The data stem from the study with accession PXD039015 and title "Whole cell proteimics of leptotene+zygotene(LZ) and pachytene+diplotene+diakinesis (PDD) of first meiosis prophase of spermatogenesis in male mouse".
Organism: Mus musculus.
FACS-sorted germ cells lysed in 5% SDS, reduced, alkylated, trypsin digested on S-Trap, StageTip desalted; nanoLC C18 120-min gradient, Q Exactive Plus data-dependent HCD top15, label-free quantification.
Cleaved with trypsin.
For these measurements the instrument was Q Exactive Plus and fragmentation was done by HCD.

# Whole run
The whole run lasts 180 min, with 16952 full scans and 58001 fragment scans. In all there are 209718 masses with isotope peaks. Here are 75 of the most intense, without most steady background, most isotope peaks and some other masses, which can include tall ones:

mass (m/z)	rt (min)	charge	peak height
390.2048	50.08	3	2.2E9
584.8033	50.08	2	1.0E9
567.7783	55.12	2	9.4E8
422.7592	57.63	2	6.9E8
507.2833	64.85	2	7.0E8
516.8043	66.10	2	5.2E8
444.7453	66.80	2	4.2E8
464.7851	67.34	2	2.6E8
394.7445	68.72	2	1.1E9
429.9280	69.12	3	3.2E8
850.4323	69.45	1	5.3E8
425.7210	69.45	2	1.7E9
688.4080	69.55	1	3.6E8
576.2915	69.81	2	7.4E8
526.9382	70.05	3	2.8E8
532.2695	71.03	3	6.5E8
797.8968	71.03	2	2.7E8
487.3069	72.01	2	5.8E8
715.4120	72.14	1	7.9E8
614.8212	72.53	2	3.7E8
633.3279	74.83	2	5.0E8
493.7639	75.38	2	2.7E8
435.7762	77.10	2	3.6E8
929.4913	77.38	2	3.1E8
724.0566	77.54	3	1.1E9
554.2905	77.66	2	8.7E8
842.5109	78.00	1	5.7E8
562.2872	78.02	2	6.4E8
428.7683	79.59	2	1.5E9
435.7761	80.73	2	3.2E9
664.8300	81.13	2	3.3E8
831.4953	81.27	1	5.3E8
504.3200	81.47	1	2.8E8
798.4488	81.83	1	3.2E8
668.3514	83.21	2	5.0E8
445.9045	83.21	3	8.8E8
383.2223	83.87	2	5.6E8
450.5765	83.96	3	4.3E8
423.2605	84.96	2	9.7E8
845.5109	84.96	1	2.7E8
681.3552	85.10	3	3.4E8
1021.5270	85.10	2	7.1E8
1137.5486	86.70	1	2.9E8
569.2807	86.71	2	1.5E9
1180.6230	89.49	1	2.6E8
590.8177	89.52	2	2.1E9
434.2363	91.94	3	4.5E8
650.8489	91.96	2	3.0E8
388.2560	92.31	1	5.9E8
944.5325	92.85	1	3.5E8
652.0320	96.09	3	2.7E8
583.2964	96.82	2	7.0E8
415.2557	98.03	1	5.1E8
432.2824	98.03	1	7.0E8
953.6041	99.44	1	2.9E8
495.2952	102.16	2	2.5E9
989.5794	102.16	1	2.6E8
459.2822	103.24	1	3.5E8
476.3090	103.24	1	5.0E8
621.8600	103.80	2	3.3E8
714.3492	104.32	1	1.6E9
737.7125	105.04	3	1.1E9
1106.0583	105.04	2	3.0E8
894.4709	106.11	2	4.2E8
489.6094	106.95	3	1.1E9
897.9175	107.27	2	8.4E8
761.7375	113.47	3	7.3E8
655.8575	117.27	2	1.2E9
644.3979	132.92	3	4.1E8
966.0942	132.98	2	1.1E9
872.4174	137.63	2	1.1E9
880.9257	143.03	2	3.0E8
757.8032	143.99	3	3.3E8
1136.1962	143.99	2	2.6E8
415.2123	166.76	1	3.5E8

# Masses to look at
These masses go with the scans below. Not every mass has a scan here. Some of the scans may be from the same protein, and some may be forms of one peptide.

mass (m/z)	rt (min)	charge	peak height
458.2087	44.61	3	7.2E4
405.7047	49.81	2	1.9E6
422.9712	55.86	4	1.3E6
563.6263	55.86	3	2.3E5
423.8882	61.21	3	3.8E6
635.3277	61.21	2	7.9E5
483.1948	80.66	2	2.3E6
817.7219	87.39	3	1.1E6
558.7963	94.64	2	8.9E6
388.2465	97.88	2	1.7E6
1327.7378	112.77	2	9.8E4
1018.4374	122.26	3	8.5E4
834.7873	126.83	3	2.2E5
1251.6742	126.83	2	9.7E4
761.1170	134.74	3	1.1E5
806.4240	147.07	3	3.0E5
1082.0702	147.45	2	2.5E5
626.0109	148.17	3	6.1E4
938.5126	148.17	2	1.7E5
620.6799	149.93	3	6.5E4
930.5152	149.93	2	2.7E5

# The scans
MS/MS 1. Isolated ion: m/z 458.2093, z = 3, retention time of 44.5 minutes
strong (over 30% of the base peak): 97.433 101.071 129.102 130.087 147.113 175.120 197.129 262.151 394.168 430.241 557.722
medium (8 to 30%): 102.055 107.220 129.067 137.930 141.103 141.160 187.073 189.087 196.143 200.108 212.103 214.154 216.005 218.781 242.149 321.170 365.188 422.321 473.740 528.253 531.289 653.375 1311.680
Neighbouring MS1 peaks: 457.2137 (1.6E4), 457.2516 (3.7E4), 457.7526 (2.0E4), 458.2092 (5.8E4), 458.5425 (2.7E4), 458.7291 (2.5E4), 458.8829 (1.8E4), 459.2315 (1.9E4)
Annotation:
101.071	a1
102.055	imm. E
175.120	y1
200.108	y3^2
214.154	a2
242.149	b2
262.151	y2
394.168	y7^2
528.253	y4
557.722	y10-NH3^2
Peptide call: QLQTDSGDEHSR
Certainty: high
Source protein: Tetratricopeptide repeat protein 5 (Ttc5, Q99LG4)

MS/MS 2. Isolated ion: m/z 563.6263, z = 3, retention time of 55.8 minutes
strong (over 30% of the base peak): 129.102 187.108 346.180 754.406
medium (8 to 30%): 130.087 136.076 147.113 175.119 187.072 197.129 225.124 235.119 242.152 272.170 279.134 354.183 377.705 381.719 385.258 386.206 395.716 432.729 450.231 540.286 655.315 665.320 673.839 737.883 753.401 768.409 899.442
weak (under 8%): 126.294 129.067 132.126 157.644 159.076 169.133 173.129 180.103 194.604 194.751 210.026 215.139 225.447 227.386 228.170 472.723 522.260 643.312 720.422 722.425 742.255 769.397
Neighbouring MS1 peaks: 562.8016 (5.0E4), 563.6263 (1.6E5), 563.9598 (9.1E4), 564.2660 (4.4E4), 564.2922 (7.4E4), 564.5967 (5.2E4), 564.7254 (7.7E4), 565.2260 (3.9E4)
Annotation:
129.102	y1-H2O
130.087	y1-NH3
147.113	y1
187.108	a2
346.180	b6^2
386.206	y3-NH3
395.716	b7^2
450.231	y7^2
540.286	y4
655.315	y5
665.320	y11-NH3^2
673.839	y11^2
737.883	y12^2
768.409	y6
899.442	y7
Peptide call: DVKPHNVMIDHQQK
Certainty: high
Source protein: Casein kinase II subunit alpha' (Csnk2a2, O54833)

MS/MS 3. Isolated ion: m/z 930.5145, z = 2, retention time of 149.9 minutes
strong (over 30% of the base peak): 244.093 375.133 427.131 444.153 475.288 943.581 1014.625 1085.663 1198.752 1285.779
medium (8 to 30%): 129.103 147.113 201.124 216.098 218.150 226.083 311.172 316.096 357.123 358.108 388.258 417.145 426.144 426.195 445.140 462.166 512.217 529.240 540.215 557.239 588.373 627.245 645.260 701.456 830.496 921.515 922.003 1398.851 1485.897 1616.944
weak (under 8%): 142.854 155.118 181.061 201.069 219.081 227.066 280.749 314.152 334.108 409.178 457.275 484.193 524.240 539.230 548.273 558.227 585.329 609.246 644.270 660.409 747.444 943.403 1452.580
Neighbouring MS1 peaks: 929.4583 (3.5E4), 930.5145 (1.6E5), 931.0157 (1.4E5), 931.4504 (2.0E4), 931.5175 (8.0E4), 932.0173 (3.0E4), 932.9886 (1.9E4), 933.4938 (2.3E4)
Annotation:
129.103	y1-H2O
147.113	y1
201.069	internal MS-H2O
201.124	y2-NH3
216.098	a2
218.150	y2
219.081	internal MS
226.083	b2-H2O
227.066	b2-NH3
244.093	b2
316.096	internal DMS-H2O
334.108	internal DMS
357.123	b3-H2O
358.108	b3-NH3
375.133	b3
388.258	y4
444.153	b4-H2O
445.140	b4-NH3
457.275	y5-H2O
462.166	b4
475.288	y5
557.239	b5-H2O
558.227	b5-NH3
588.373	y6
644.270	b6-H2O
645.260	b6-NH3
701.456	y7
830.496	y8
921.515	precursor-H2O^2
922.003	precursor-NH3^2
943.581	y9
1014.625	y10
1085.663	y11
1198.752	y12
1285.779	y13
1398.851	y14
1485.897	y15
1616.944	y16
Peptide call: QDMSISLAALELLSGLAK
Certainty: high
Source protein: Ral GTPase-activating protein subunit beta (Ralgapb, Q8BQZ4)

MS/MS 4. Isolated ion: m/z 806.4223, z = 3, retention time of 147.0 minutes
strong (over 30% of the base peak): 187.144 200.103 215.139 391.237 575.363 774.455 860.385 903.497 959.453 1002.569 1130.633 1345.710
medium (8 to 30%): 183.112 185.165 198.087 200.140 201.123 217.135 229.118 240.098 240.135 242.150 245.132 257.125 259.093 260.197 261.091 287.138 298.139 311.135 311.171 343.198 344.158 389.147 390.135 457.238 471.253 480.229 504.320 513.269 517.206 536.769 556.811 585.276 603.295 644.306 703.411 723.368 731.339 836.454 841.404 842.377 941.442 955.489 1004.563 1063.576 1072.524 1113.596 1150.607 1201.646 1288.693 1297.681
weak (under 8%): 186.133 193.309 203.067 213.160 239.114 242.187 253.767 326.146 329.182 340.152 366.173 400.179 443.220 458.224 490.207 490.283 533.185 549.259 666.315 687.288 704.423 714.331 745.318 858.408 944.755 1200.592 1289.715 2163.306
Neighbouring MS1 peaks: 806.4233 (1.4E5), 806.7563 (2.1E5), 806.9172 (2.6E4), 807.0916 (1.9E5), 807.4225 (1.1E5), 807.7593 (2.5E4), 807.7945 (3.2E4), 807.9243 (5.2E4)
Annotation:
185.165	internal VL-CO
187.144	a2
200.103	internal AQ
201.123	internal EV-CO
213.160	internal VL
215.139	b2
217.135	internal LM-CO
229.118	internal EV
242.150	internal LQ
242.187	y2-H2O
245.132	internal LM
257.125	internal QQ
259.093	internal EE
260.197	y2
261.091	internal ME
329.182	internal LGSA
343.198	b3
344.158	internal GSAQ
389.147	internal QME
390.135	internal MEE
391.237	y3
471.253	b4
504.320	y4
517.206	internal QQME
556.811	y10-H2O^2
575.363	y5
585.276	b5-NH3
703.411	y6
731.339	b6
774.455	y7
842.377	b7-H2O
860.385	b7
903.497	y8
941.442	b8-H2O
959.453	b8
1002.569	y9
1072.524	b9
1113.596	y10-NH3
1130.633	y10
1201.646	y11
1288.693	y12
1345.710	y13
Peptide call: TLQQMEEVLGSAQVEAQALMLK
Certainty: high
Source protein: Tetratricopeptide repeat protein 5 (Ttc5, Q99LG4)

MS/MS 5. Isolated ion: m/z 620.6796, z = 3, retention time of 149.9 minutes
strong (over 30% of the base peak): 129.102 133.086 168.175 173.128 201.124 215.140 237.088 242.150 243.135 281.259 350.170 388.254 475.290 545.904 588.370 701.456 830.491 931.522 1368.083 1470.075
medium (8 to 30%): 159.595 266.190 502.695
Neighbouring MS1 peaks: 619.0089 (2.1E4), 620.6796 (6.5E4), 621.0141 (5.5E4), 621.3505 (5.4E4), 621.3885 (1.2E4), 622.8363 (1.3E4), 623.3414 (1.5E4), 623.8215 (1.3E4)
Same neutral mass as scan 3, in a different charge state and at about the same time. The peaks in common include that scan's y4, y5, y6, y7 and y8.
Annotation:
129.102	y1-H2O
201.124	y2-NH3
242.150	internal GLA
388.254	y4
475.290	y5
588.370	y6
701.456	y7
830.491	y8
Peptide call: QDMSISLAALELLSGLAK
Certainty: fairly high
Source protein: Ral GTPase-activating protein subunit beta (Ralgapb, Q8BQZ4)

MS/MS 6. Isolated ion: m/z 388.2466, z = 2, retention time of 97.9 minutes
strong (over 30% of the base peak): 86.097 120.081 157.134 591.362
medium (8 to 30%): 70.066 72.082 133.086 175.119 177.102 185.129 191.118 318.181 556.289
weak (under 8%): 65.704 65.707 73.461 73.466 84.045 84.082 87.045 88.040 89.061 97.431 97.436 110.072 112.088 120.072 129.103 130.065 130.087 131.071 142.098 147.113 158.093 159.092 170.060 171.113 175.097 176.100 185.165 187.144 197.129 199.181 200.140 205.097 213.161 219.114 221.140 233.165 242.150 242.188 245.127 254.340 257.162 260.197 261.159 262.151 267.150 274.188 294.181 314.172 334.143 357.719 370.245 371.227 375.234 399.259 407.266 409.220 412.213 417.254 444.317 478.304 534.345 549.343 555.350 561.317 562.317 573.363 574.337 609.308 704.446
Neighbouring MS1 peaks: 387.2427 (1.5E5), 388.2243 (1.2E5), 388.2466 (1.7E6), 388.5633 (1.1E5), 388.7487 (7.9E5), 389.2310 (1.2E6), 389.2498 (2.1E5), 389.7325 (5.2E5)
Annotation:
72.082	imm. V
86.097	imm. L/I
112.088	imm. R-NH3
120.081	imm. F
157.134	a2
158.093	y1-NH3
171.113	internal LG
175.119	y1
177.102	internal GF-CO
185.129	b2
185.165	internal LV-CO
205.097	internal GF
213.161	internal LV
233.165	internal FL-CO
242.150	b3
257.162	y2-NH3
261.159	internal FL
274.188	y2
318.181	internal LGF
370.245	y3-NH3
534.345	y4
574.337	y5-NH3
591.362	y5
704.446	y6
Peptide call: ALGFLVR
Certainty: high
Source protein: Ral GTPase-activating protein subunit beta (Ralgapb, Q8BQZ4)

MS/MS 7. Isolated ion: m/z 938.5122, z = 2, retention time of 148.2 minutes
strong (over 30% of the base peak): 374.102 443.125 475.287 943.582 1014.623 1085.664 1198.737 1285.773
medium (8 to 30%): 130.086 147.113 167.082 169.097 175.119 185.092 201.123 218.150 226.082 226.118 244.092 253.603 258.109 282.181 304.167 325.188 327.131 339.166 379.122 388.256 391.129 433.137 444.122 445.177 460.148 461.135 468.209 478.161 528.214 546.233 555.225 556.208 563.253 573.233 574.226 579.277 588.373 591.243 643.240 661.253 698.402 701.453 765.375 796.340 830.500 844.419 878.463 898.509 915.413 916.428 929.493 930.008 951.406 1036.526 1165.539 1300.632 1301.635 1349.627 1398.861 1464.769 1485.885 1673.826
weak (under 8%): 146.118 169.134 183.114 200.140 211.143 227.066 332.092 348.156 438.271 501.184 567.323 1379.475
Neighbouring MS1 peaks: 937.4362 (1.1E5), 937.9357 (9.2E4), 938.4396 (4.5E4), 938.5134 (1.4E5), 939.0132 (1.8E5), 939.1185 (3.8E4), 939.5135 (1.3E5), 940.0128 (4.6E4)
Relative to scan 5, this peptide measures about 15.99 Da heavier. Recurring here: scan 5's y4, y5, y6, y7 and y8.
Annotation:
130.086	y1-NH3
147.113	y1
200.140	y2-H2O
201.123	y2-NH3
218.150	y2
226.082	b2-H2O
227.066	b2-NH3
244.092	b2
327.131	b3-CH4SO
348.156	internal M(+15.99)SI
374.102	b3-NH3
388.256	y4
391.129	b3
460.148	b4-H2O
461.135	b4-NH3
475.287	y5
478.161	b4
563.253	a5
573.233	b5-H2O
574.226	b5-NH3
588.373	y6
591.243	b5
661.253	b6-NH3
701.453	y7
830.500	y8
943.582	y9
1014.623	y10
1085.664	y11
1198.737	y12
1285.773	y13
1398.861	y14
1485.885	y15
Peptide call: QDM(+15.99)SISLAALELLSGLAK
Certainty: high
Source protein: Ral GTPase-activating protein subunit beta (Ralgapb, Q8BQZ4)

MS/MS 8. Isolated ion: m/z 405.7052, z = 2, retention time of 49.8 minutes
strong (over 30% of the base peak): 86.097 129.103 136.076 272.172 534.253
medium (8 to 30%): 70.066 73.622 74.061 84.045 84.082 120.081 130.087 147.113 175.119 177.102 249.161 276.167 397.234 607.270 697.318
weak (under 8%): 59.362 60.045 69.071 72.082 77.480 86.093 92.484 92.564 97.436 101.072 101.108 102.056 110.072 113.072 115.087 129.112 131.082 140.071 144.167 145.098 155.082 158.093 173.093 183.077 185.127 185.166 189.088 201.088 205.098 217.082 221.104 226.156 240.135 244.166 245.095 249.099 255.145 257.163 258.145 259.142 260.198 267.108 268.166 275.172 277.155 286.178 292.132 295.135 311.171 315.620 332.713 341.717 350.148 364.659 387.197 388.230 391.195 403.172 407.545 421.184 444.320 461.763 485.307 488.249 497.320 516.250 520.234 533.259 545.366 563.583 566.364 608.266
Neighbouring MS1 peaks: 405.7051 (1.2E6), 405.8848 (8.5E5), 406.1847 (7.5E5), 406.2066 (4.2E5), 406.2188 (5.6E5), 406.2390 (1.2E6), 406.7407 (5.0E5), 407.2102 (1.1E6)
Annotation:
60.045	imm. S
84.045	imm. E-H2O
84.082	imm. K-NH3
86.097	imm. L/I
101.108	imm. K
102.056	imm. E
129.103	y1-H2O
130.087	y1-NH3
136.076	imm. Y
147.113	y1
249.161	a2
258.145	y2-H2O
259.142	b2-H2O
277.155	b2
391.195	b3
534.253	y5
697.318	y6
Peptide call: LYNGSEK
Certainty: medium
Source protein: Oxysterol-binding protein-related protein 8 (Osbpl8, B9EJ86), if the peptide is right

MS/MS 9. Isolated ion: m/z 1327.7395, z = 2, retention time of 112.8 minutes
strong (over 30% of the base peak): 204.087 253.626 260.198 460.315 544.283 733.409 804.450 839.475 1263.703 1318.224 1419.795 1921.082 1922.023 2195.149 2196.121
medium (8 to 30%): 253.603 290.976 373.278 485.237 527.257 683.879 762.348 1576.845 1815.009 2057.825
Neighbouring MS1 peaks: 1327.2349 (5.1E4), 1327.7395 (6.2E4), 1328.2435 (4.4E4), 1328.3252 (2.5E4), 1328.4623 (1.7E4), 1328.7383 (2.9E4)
Annotation:
260.198	y2
373.278	y3
460.315	y4
485.237	b5
733.409	y7
804.450	y8
839.475	b8
1318.224	precursor-H2O^2
1419.795	y15
1815.009	y19
1921.082	b20
Peptide call: EVANAVVRPLGQALGTSSVAGSESLLK as its M+1 isotope
Certainty: fairly high
Source protein: Ral GTPase-activating protein subunit beta (Ralgapb, Q8BQZ4)

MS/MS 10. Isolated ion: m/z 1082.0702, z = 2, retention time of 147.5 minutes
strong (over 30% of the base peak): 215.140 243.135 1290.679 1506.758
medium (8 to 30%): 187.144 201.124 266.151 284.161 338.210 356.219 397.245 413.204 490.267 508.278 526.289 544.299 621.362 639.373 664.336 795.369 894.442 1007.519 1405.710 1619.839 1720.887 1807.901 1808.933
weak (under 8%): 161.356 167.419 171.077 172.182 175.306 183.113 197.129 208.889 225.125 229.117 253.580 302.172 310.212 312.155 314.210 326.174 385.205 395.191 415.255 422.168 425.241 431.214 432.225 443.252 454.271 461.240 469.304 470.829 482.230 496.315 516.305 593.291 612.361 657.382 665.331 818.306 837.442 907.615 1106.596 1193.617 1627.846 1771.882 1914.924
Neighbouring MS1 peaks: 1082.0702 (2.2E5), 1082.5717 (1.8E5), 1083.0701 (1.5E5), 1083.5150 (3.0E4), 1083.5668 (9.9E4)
Annotation:
183.113	internal LS-H2O
201.124	internal LS
215.140	a2
225.125	b2-H2O
243.135	b2
266.151	internal PSV-H2O
284.161	internal PSV
302.172	internal LST
314.210	internal LLS
338.210	b3-H2O
356.219	b3
397.245	internal PSVI
415.255	a4
425.241	b4-H2O
431.214	internal TITD
443.252	b4
461.240	y3-NH3
496.315	internal PSVIV
516.305	a5
526.289	b5-H2O
544.299	b5
593.291	y4
639.373	b6-H2O
657.382	b6
664.336	y5
795.369	y6
894.442	y7
1007.519	y8
1106.596	y9
1193.617	y10
1290.679	y11
1405.710	y12
1506.758	y13
1619.839	y14
1720.887	y15
1807.901	y16
Peptide call: ELLSTITDPSVIVMADW(+31.99)LK
Certainty: fairly high
Source protein: Oxysterol-binding protein-related protein 8 (Osbpl8, B9EJ86)

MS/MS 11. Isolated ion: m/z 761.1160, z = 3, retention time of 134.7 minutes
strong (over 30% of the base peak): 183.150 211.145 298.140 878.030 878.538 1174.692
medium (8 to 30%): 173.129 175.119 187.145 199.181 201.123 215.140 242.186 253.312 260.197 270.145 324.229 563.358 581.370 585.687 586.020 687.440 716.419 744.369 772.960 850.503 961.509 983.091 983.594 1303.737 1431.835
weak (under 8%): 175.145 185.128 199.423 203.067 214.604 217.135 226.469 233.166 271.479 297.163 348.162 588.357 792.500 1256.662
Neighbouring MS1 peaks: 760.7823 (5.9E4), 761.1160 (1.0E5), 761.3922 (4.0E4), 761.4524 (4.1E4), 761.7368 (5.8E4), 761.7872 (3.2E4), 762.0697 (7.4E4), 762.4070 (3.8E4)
Annotation:
187.145	y3^2
203.067	b2
242.186	y2-H2O
260.197	y2
298.140	b3-H2O
324.229	internal IPL
581.370	internal PIIKE
687.440	y6
716.419	y12^2
772.960	y13^2
850.503	y7
878.030	y15^2
878.538	y15^2 13C
983.091	y17^2
983.594	y17^2 13C
1174.692	y10
1303.737	y11
1431.835	y12
Peptide call: DSIPLPIIKEPNLYVQSILK as its M+1 isotope
Certainty: high
Source protein: Ral GTPase-activating protein subunit beta (Ralgapb, Q8BQZ4)

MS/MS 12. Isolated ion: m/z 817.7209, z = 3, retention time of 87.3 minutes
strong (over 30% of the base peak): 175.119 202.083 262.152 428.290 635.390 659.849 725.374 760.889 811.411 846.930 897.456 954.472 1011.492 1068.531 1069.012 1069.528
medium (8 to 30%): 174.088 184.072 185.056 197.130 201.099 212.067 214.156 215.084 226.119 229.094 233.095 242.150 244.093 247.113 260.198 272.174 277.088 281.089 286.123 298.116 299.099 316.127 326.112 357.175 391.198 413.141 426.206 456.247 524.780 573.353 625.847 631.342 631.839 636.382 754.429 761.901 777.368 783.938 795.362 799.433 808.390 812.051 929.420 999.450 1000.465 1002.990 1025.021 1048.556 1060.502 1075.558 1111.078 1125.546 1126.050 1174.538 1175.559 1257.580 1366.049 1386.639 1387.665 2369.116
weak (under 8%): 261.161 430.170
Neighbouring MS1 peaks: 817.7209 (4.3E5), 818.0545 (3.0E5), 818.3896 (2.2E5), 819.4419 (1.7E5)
Annotation:
174.088	a2
175.119	y1
184.072	b2-H2O
185.056	b2-NH3
201.099	internal NN-CO
202.083	b2
229.094	internal NN
298.116	b3-H2O
299.099	b3-NH3
316.127	b3
357.175	internal GDLA
413.141	b4-NH3
430.170	b4
524.780	y10^2
631.342	y12^2
631.839	y12^2 13C
635.390	y5
659.849	y13^2
725.374	y14^2
760.889	y15^2
811.411	y16^2
812.051	precursor-NH3^3
846.930	y17^2
897.456	y18^2
954.472	y19^2
1002.990	y20-NH3^2
1011.492	y20^2
1048.556	y10
1068.531	y21^2
1125.546	y22^2
1126.050	y22^2 13C
Peptide call: NSNNNNTATAMGGRPGSGDLAYLR
Certainty: high
Source protein: Inner nuclear membrane protein Man1 (Lemd3, Q9WU40)

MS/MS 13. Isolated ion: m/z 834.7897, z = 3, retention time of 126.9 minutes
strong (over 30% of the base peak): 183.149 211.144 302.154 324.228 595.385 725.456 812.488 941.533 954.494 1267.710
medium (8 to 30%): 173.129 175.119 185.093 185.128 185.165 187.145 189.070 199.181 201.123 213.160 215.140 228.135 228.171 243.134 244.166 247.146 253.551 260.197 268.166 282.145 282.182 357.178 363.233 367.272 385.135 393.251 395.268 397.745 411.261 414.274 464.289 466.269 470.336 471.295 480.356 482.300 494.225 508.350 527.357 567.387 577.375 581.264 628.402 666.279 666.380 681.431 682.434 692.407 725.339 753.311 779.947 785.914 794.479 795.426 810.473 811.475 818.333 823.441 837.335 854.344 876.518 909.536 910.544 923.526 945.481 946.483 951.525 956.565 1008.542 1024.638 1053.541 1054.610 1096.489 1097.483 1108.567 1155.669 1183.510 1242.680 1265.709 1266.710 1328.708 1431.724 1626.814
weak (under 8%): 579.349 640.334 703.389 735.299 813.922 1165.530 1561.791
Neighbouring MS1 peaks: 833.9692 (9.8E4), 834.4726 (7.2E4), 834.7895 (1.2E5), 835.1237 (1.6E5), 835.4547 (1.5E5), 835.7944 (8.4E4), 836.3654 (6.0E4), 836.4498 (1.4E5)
Annotation:
185.128	b2
187.145	y3^2
260.197	y2
268.166	internal GPL
282.145	internal SPP
282.182	b3
324.228	internal PLL
363.233	y7^2
367.272	a4
385.135	internal PDGD
395.268	b4
397.745	y8-H2O^2
411.261	internal PLLS
466.269	internal PTGPL
470.336	y4
480.356	a5
494.225	internal PPSPD
508.350	b5
527.357	y5
567.387	a6
577.375	b6-H2O
579.349	internal PTGPLL
595.385	b6
628.402	y6
725.456	y7
794.479	y8-H2O
812.488	y8
813.922	y16^2
876.518	b9
923.526	y9-H2O
941.533	y9
945.481	y19-H2O^2
954.494	y19^2
1054.610	y10
1155.669	y11
1242.680	y12
1561.791	b16
1626.814	y16
Peptide call: LAPLLSPPSPDGDSTLESPTGPLLK
Certainty: high
Source protein: Inner nuclear membrane protein Man1 (Lemd3, Q9WU40)
Probable second peptide in the scan: MGLVDQLVEPLGPGIK, charge 2, m/z 833.47; its peaks: b2 189.070, b3 302.154, y4 414.274, y5 471.295, y7 681.431, y8 810.473, y12 1265.709

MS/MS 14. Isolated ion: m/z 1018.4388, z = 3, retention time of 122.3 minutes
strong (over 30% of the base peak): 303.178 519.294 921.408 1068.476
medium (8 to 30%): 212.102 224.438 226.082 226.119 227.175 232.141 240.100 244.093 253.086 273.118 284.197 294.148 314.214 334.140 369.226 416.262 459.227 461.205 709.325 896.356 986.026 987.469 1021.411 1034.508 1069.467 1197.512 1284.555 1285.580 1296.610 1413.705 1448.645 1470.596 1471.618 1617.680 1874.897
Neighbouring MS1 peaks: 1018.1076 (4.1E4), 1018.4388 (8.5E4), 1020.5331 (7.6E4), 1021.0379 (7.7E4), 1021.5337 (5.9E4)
Annotation:
212.102	internal NP
232.141	y2
273.118	b3
303.178	y3
334.140	internal FDA
459.227	internal PVFD
461.205	y8^2
709.325	y6
921.408	y8
1021.411	b10-NH3
1068.476	y9
1197.512	y10
1284.555	y11
1470.596	y13
1617.680	y14
Peptide call: GSQMSTDTMVSNPVFDASEFPDNYEAGR as its M+1 isotope
Certainty: medium
Other contenders: GSQMSTDTMVSN(+0.98)PVFDASEFPDNYEAGR (very low)
Either deamidation, or the instrument picked a heavier isotope.
Source protein: Ral GTPase-activating protein subunit beta (Ralgapb, Q8BQZ4)

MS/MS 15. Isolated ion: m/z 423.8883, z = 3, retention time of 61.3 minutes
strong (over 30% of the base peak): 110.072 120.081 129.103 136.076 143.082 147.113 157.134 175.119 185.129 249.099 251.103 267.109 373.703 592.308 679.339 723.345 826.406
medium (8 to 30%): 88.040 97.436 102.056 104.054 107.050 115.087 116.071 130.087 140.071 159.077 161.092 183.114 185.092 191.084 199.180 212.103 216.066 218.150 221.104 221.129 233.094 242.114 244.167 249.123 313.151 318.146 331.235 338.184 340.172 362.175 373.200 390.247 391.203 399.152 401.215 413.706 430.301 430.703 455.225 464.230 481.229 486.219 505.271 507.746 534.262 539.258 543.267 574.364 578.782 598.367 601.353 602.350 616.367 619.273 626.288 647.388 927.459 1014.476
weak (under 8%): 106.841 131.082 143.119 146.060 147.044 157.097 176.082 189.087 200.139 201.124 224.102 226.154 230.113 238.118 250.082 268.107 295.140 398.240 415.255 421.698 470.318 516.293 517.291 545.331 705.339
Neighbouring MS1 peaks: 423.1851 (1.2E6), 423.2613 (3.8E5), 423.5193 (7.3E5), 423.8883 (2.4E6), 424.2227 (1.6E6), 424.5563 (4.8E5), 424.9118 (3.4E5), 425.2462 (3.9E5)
Annotation:
88.040	imm. D
120.081	imm. F
157.134	a2
175.119	y1
185.129	b2
212.103	internal AAS-H2O
230.113	internal AAS
340.172	y6^2
390.247	y3
413.706	y7^2
455.225	y8-H2O^2
464.230	y8^2
505.271	y4
507.746	y9^2
534.262	y10-H2O^2
539.258	b11-H2O^2
543.267	y10^2
578.782	y11^2
592.308	y5
679.339	y6
826.406	y7
927.459	y8
1014.476	y9
Peptide call: IAASTFSSDSKR
Certainty: high
Source protein: U3 small nucleolar RNA-associated protein 18 homolog (Utp18, Q5SSI6)

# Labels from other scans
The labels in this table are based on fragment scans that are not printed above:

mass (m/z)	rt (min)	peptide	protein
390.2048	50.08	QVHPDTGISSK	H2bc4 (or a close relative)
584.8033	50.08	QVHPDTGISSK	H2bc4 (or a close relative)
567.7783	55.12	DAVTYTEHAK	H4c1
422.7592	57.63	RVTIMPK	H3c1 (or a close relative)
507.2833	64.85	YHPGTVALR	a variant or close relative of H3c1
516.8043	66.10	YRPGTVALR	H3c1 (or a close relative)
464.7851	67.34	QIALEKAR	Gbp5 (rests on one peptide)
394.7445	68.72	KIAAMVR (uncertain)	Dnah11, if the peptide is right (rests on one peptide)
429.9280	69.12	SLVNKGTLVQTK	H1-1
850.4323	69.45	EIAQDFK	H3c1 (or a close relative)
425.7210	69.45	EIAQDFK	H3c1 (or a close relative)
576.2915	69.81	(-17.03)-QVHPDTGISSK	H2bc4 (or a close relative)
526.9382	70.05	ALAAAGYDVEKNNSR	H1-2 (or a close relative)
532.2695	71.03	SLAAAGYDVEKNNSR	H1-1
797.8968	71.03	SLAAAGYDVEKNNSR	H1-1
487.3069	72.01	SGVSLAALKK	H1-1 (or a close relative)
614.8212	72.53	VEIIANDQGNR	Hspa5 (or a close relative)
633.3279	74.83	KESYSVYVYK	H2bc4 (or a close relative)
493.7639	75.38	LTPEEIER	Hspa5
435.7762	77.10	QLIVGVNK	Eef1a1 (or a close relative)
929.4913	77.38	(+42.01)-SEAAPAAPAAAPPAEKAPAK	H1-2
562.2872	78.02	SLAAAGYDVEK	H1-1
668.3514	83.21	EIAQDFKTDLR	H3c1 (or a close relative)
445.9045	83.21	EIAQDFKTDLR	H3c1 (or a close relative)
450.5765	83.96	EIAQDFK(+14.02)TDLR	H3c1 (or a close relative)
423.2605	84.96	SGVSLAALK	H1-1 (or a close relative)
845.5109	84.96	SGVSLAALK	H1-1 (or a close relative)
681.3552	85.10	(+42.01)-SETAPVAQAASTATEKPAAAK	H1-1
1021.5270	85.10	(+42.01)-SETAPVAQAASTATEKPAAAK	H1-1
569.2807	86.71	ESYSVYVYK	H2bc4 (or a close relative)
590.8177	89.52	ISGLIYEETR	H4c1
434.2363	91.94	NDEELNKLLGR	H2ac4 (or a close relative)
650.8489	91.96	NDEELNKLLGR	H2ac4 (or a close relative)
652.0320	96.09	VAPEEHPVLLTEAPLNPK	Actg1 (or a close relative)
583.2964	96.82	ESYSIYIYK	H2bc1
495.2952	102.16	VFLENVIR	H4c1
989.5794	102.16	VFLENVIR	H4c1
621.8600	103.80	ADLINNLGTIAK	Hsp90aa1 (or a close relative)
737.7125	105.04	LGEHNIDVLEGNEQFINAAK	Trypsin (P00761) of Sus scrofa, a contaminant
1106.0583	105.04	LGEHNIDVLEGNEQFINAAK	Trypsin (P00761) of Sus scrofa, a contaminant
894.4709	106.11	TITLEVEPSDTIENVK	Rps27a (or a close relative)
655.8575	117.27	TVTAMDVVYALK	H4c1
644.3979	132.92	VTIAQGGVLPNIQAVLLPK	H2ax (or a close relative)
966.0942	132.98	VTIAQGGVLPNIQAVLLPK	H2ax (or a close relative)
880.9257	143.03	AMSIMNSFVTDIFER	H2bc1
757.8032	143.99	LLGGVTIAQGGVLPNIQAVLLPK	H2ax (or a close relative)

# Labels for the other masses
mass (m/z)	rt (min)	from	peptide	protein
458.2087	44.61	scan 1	QLQTDSGDEHSR	Ttc5
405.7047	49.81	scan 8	LYNGSEK (uncertain)	Osbpl8, if the peptide is right
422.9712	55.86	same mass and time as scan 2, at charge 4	DVKPHNVMIDHQQK	Csnk2a2
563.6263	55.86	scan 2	DVKPHNVMIDHQQK	Csnk2a2
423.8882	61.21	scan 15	IAASTFSSDSKR	Utp18
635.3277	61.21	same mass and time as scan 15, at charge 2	IAASTFSSDSKR	Utp18
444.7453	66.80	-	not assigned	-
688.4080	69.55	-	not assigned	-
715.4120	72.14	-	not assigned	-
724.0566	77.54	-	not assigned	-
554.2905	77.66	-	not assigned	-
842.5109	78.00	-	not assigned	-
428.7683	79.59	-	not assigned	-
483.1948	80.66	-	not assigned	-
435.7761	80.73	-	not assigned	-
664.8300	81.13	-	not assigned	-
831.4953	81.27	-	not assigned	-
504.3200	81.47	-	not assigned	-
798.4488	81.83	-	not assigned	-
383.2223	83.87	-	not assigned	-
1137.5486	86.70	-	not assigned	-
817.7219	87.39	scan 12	NSNNNNTATAMGGRPGSGDLAYLR	Lemd3
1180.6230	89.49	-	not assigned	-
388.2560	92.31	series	likely an ethoxylated polymer, in a series 44.026 Da apart in neutral mass	-
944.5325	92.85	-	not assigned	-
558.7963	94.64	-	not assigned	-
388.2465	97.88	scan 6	ALGFLVR	Ralgapb
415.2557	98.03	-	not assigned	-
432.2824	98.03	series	likely an ethoxylated polymer, in a series 44.026 Da apart in neutral mass	-
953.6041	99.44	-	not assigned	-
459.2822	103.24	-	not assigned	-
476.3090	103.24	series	likely an ethoxylated polymer, in a series 44.026 Da apart in neutral mass	-
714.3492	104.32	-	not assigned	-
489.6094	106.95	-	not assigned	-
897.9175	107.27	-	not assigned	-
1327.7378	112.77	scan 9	EVANAVVRPLGQALGTSSVAGSESLLK as its M+1 isotope	Ralgapb
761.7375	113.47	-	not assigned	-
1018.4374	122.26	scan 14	GSQMSTDTMVSNPVFDASEFPDNYEAGR as its M+1 isotope (uncertain)	Ralgapb
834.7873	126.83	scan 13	LAPLLSPPSPDGDSTLESPTGPLLK	Lemd3
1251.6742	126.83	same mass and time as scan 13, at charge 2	LAPLLSPPSPDGDSTLESPTGPLLK	Lemd3
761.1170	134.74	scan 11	DSIPLPIIKEPNLYVQSILK as its M+1 isotope	Ralgapb
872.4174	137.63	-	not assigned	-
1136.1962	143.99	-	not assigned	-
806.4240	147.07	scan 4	TLQQMEEVLGSAQVEAQALMLK	Ttc5
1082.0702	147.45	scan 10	ELLSTITDPSVIVMADW(+31.99)LK	Osbpl8
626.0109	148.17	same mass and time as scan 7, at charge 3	QDM(+15.99)SISLAALELLSGLAK	Ralgapb
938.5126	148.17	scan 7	QDM(+15.99)SISLAALELLSGLAK	Ralgapb
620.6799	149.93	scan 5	QDMSISLAALELLSGLAK	Ralgapb
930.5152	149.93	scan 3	QDMSISLAALELLSGLAK	Ralgapb
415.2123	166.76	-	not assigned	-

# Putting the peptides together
- Scans 1 and 4: 2 peptides of Tetratricopeptide repeat protein 5 (Ttc5, Q99LG4). These scans cover residues 53-74 and 148-159 of its 440 residues.
- Scans 3, 5, 6, 7, 9, 11 and 14: 5 peptides of Ral GTPase-activating protein subunit beta (Ralgapb, Q8BQZ4). These scans cover residues 32-58, 102-121, 498-525, 765-782 and 1419-1425 of its 1484 residues.
- Scans 12 and 13: 2 peptides of Inner nuclear membrane protein Man1 (Lemd3, Q9WU40). These scans cover residues 74-97 and 374-398 of its 921 residues.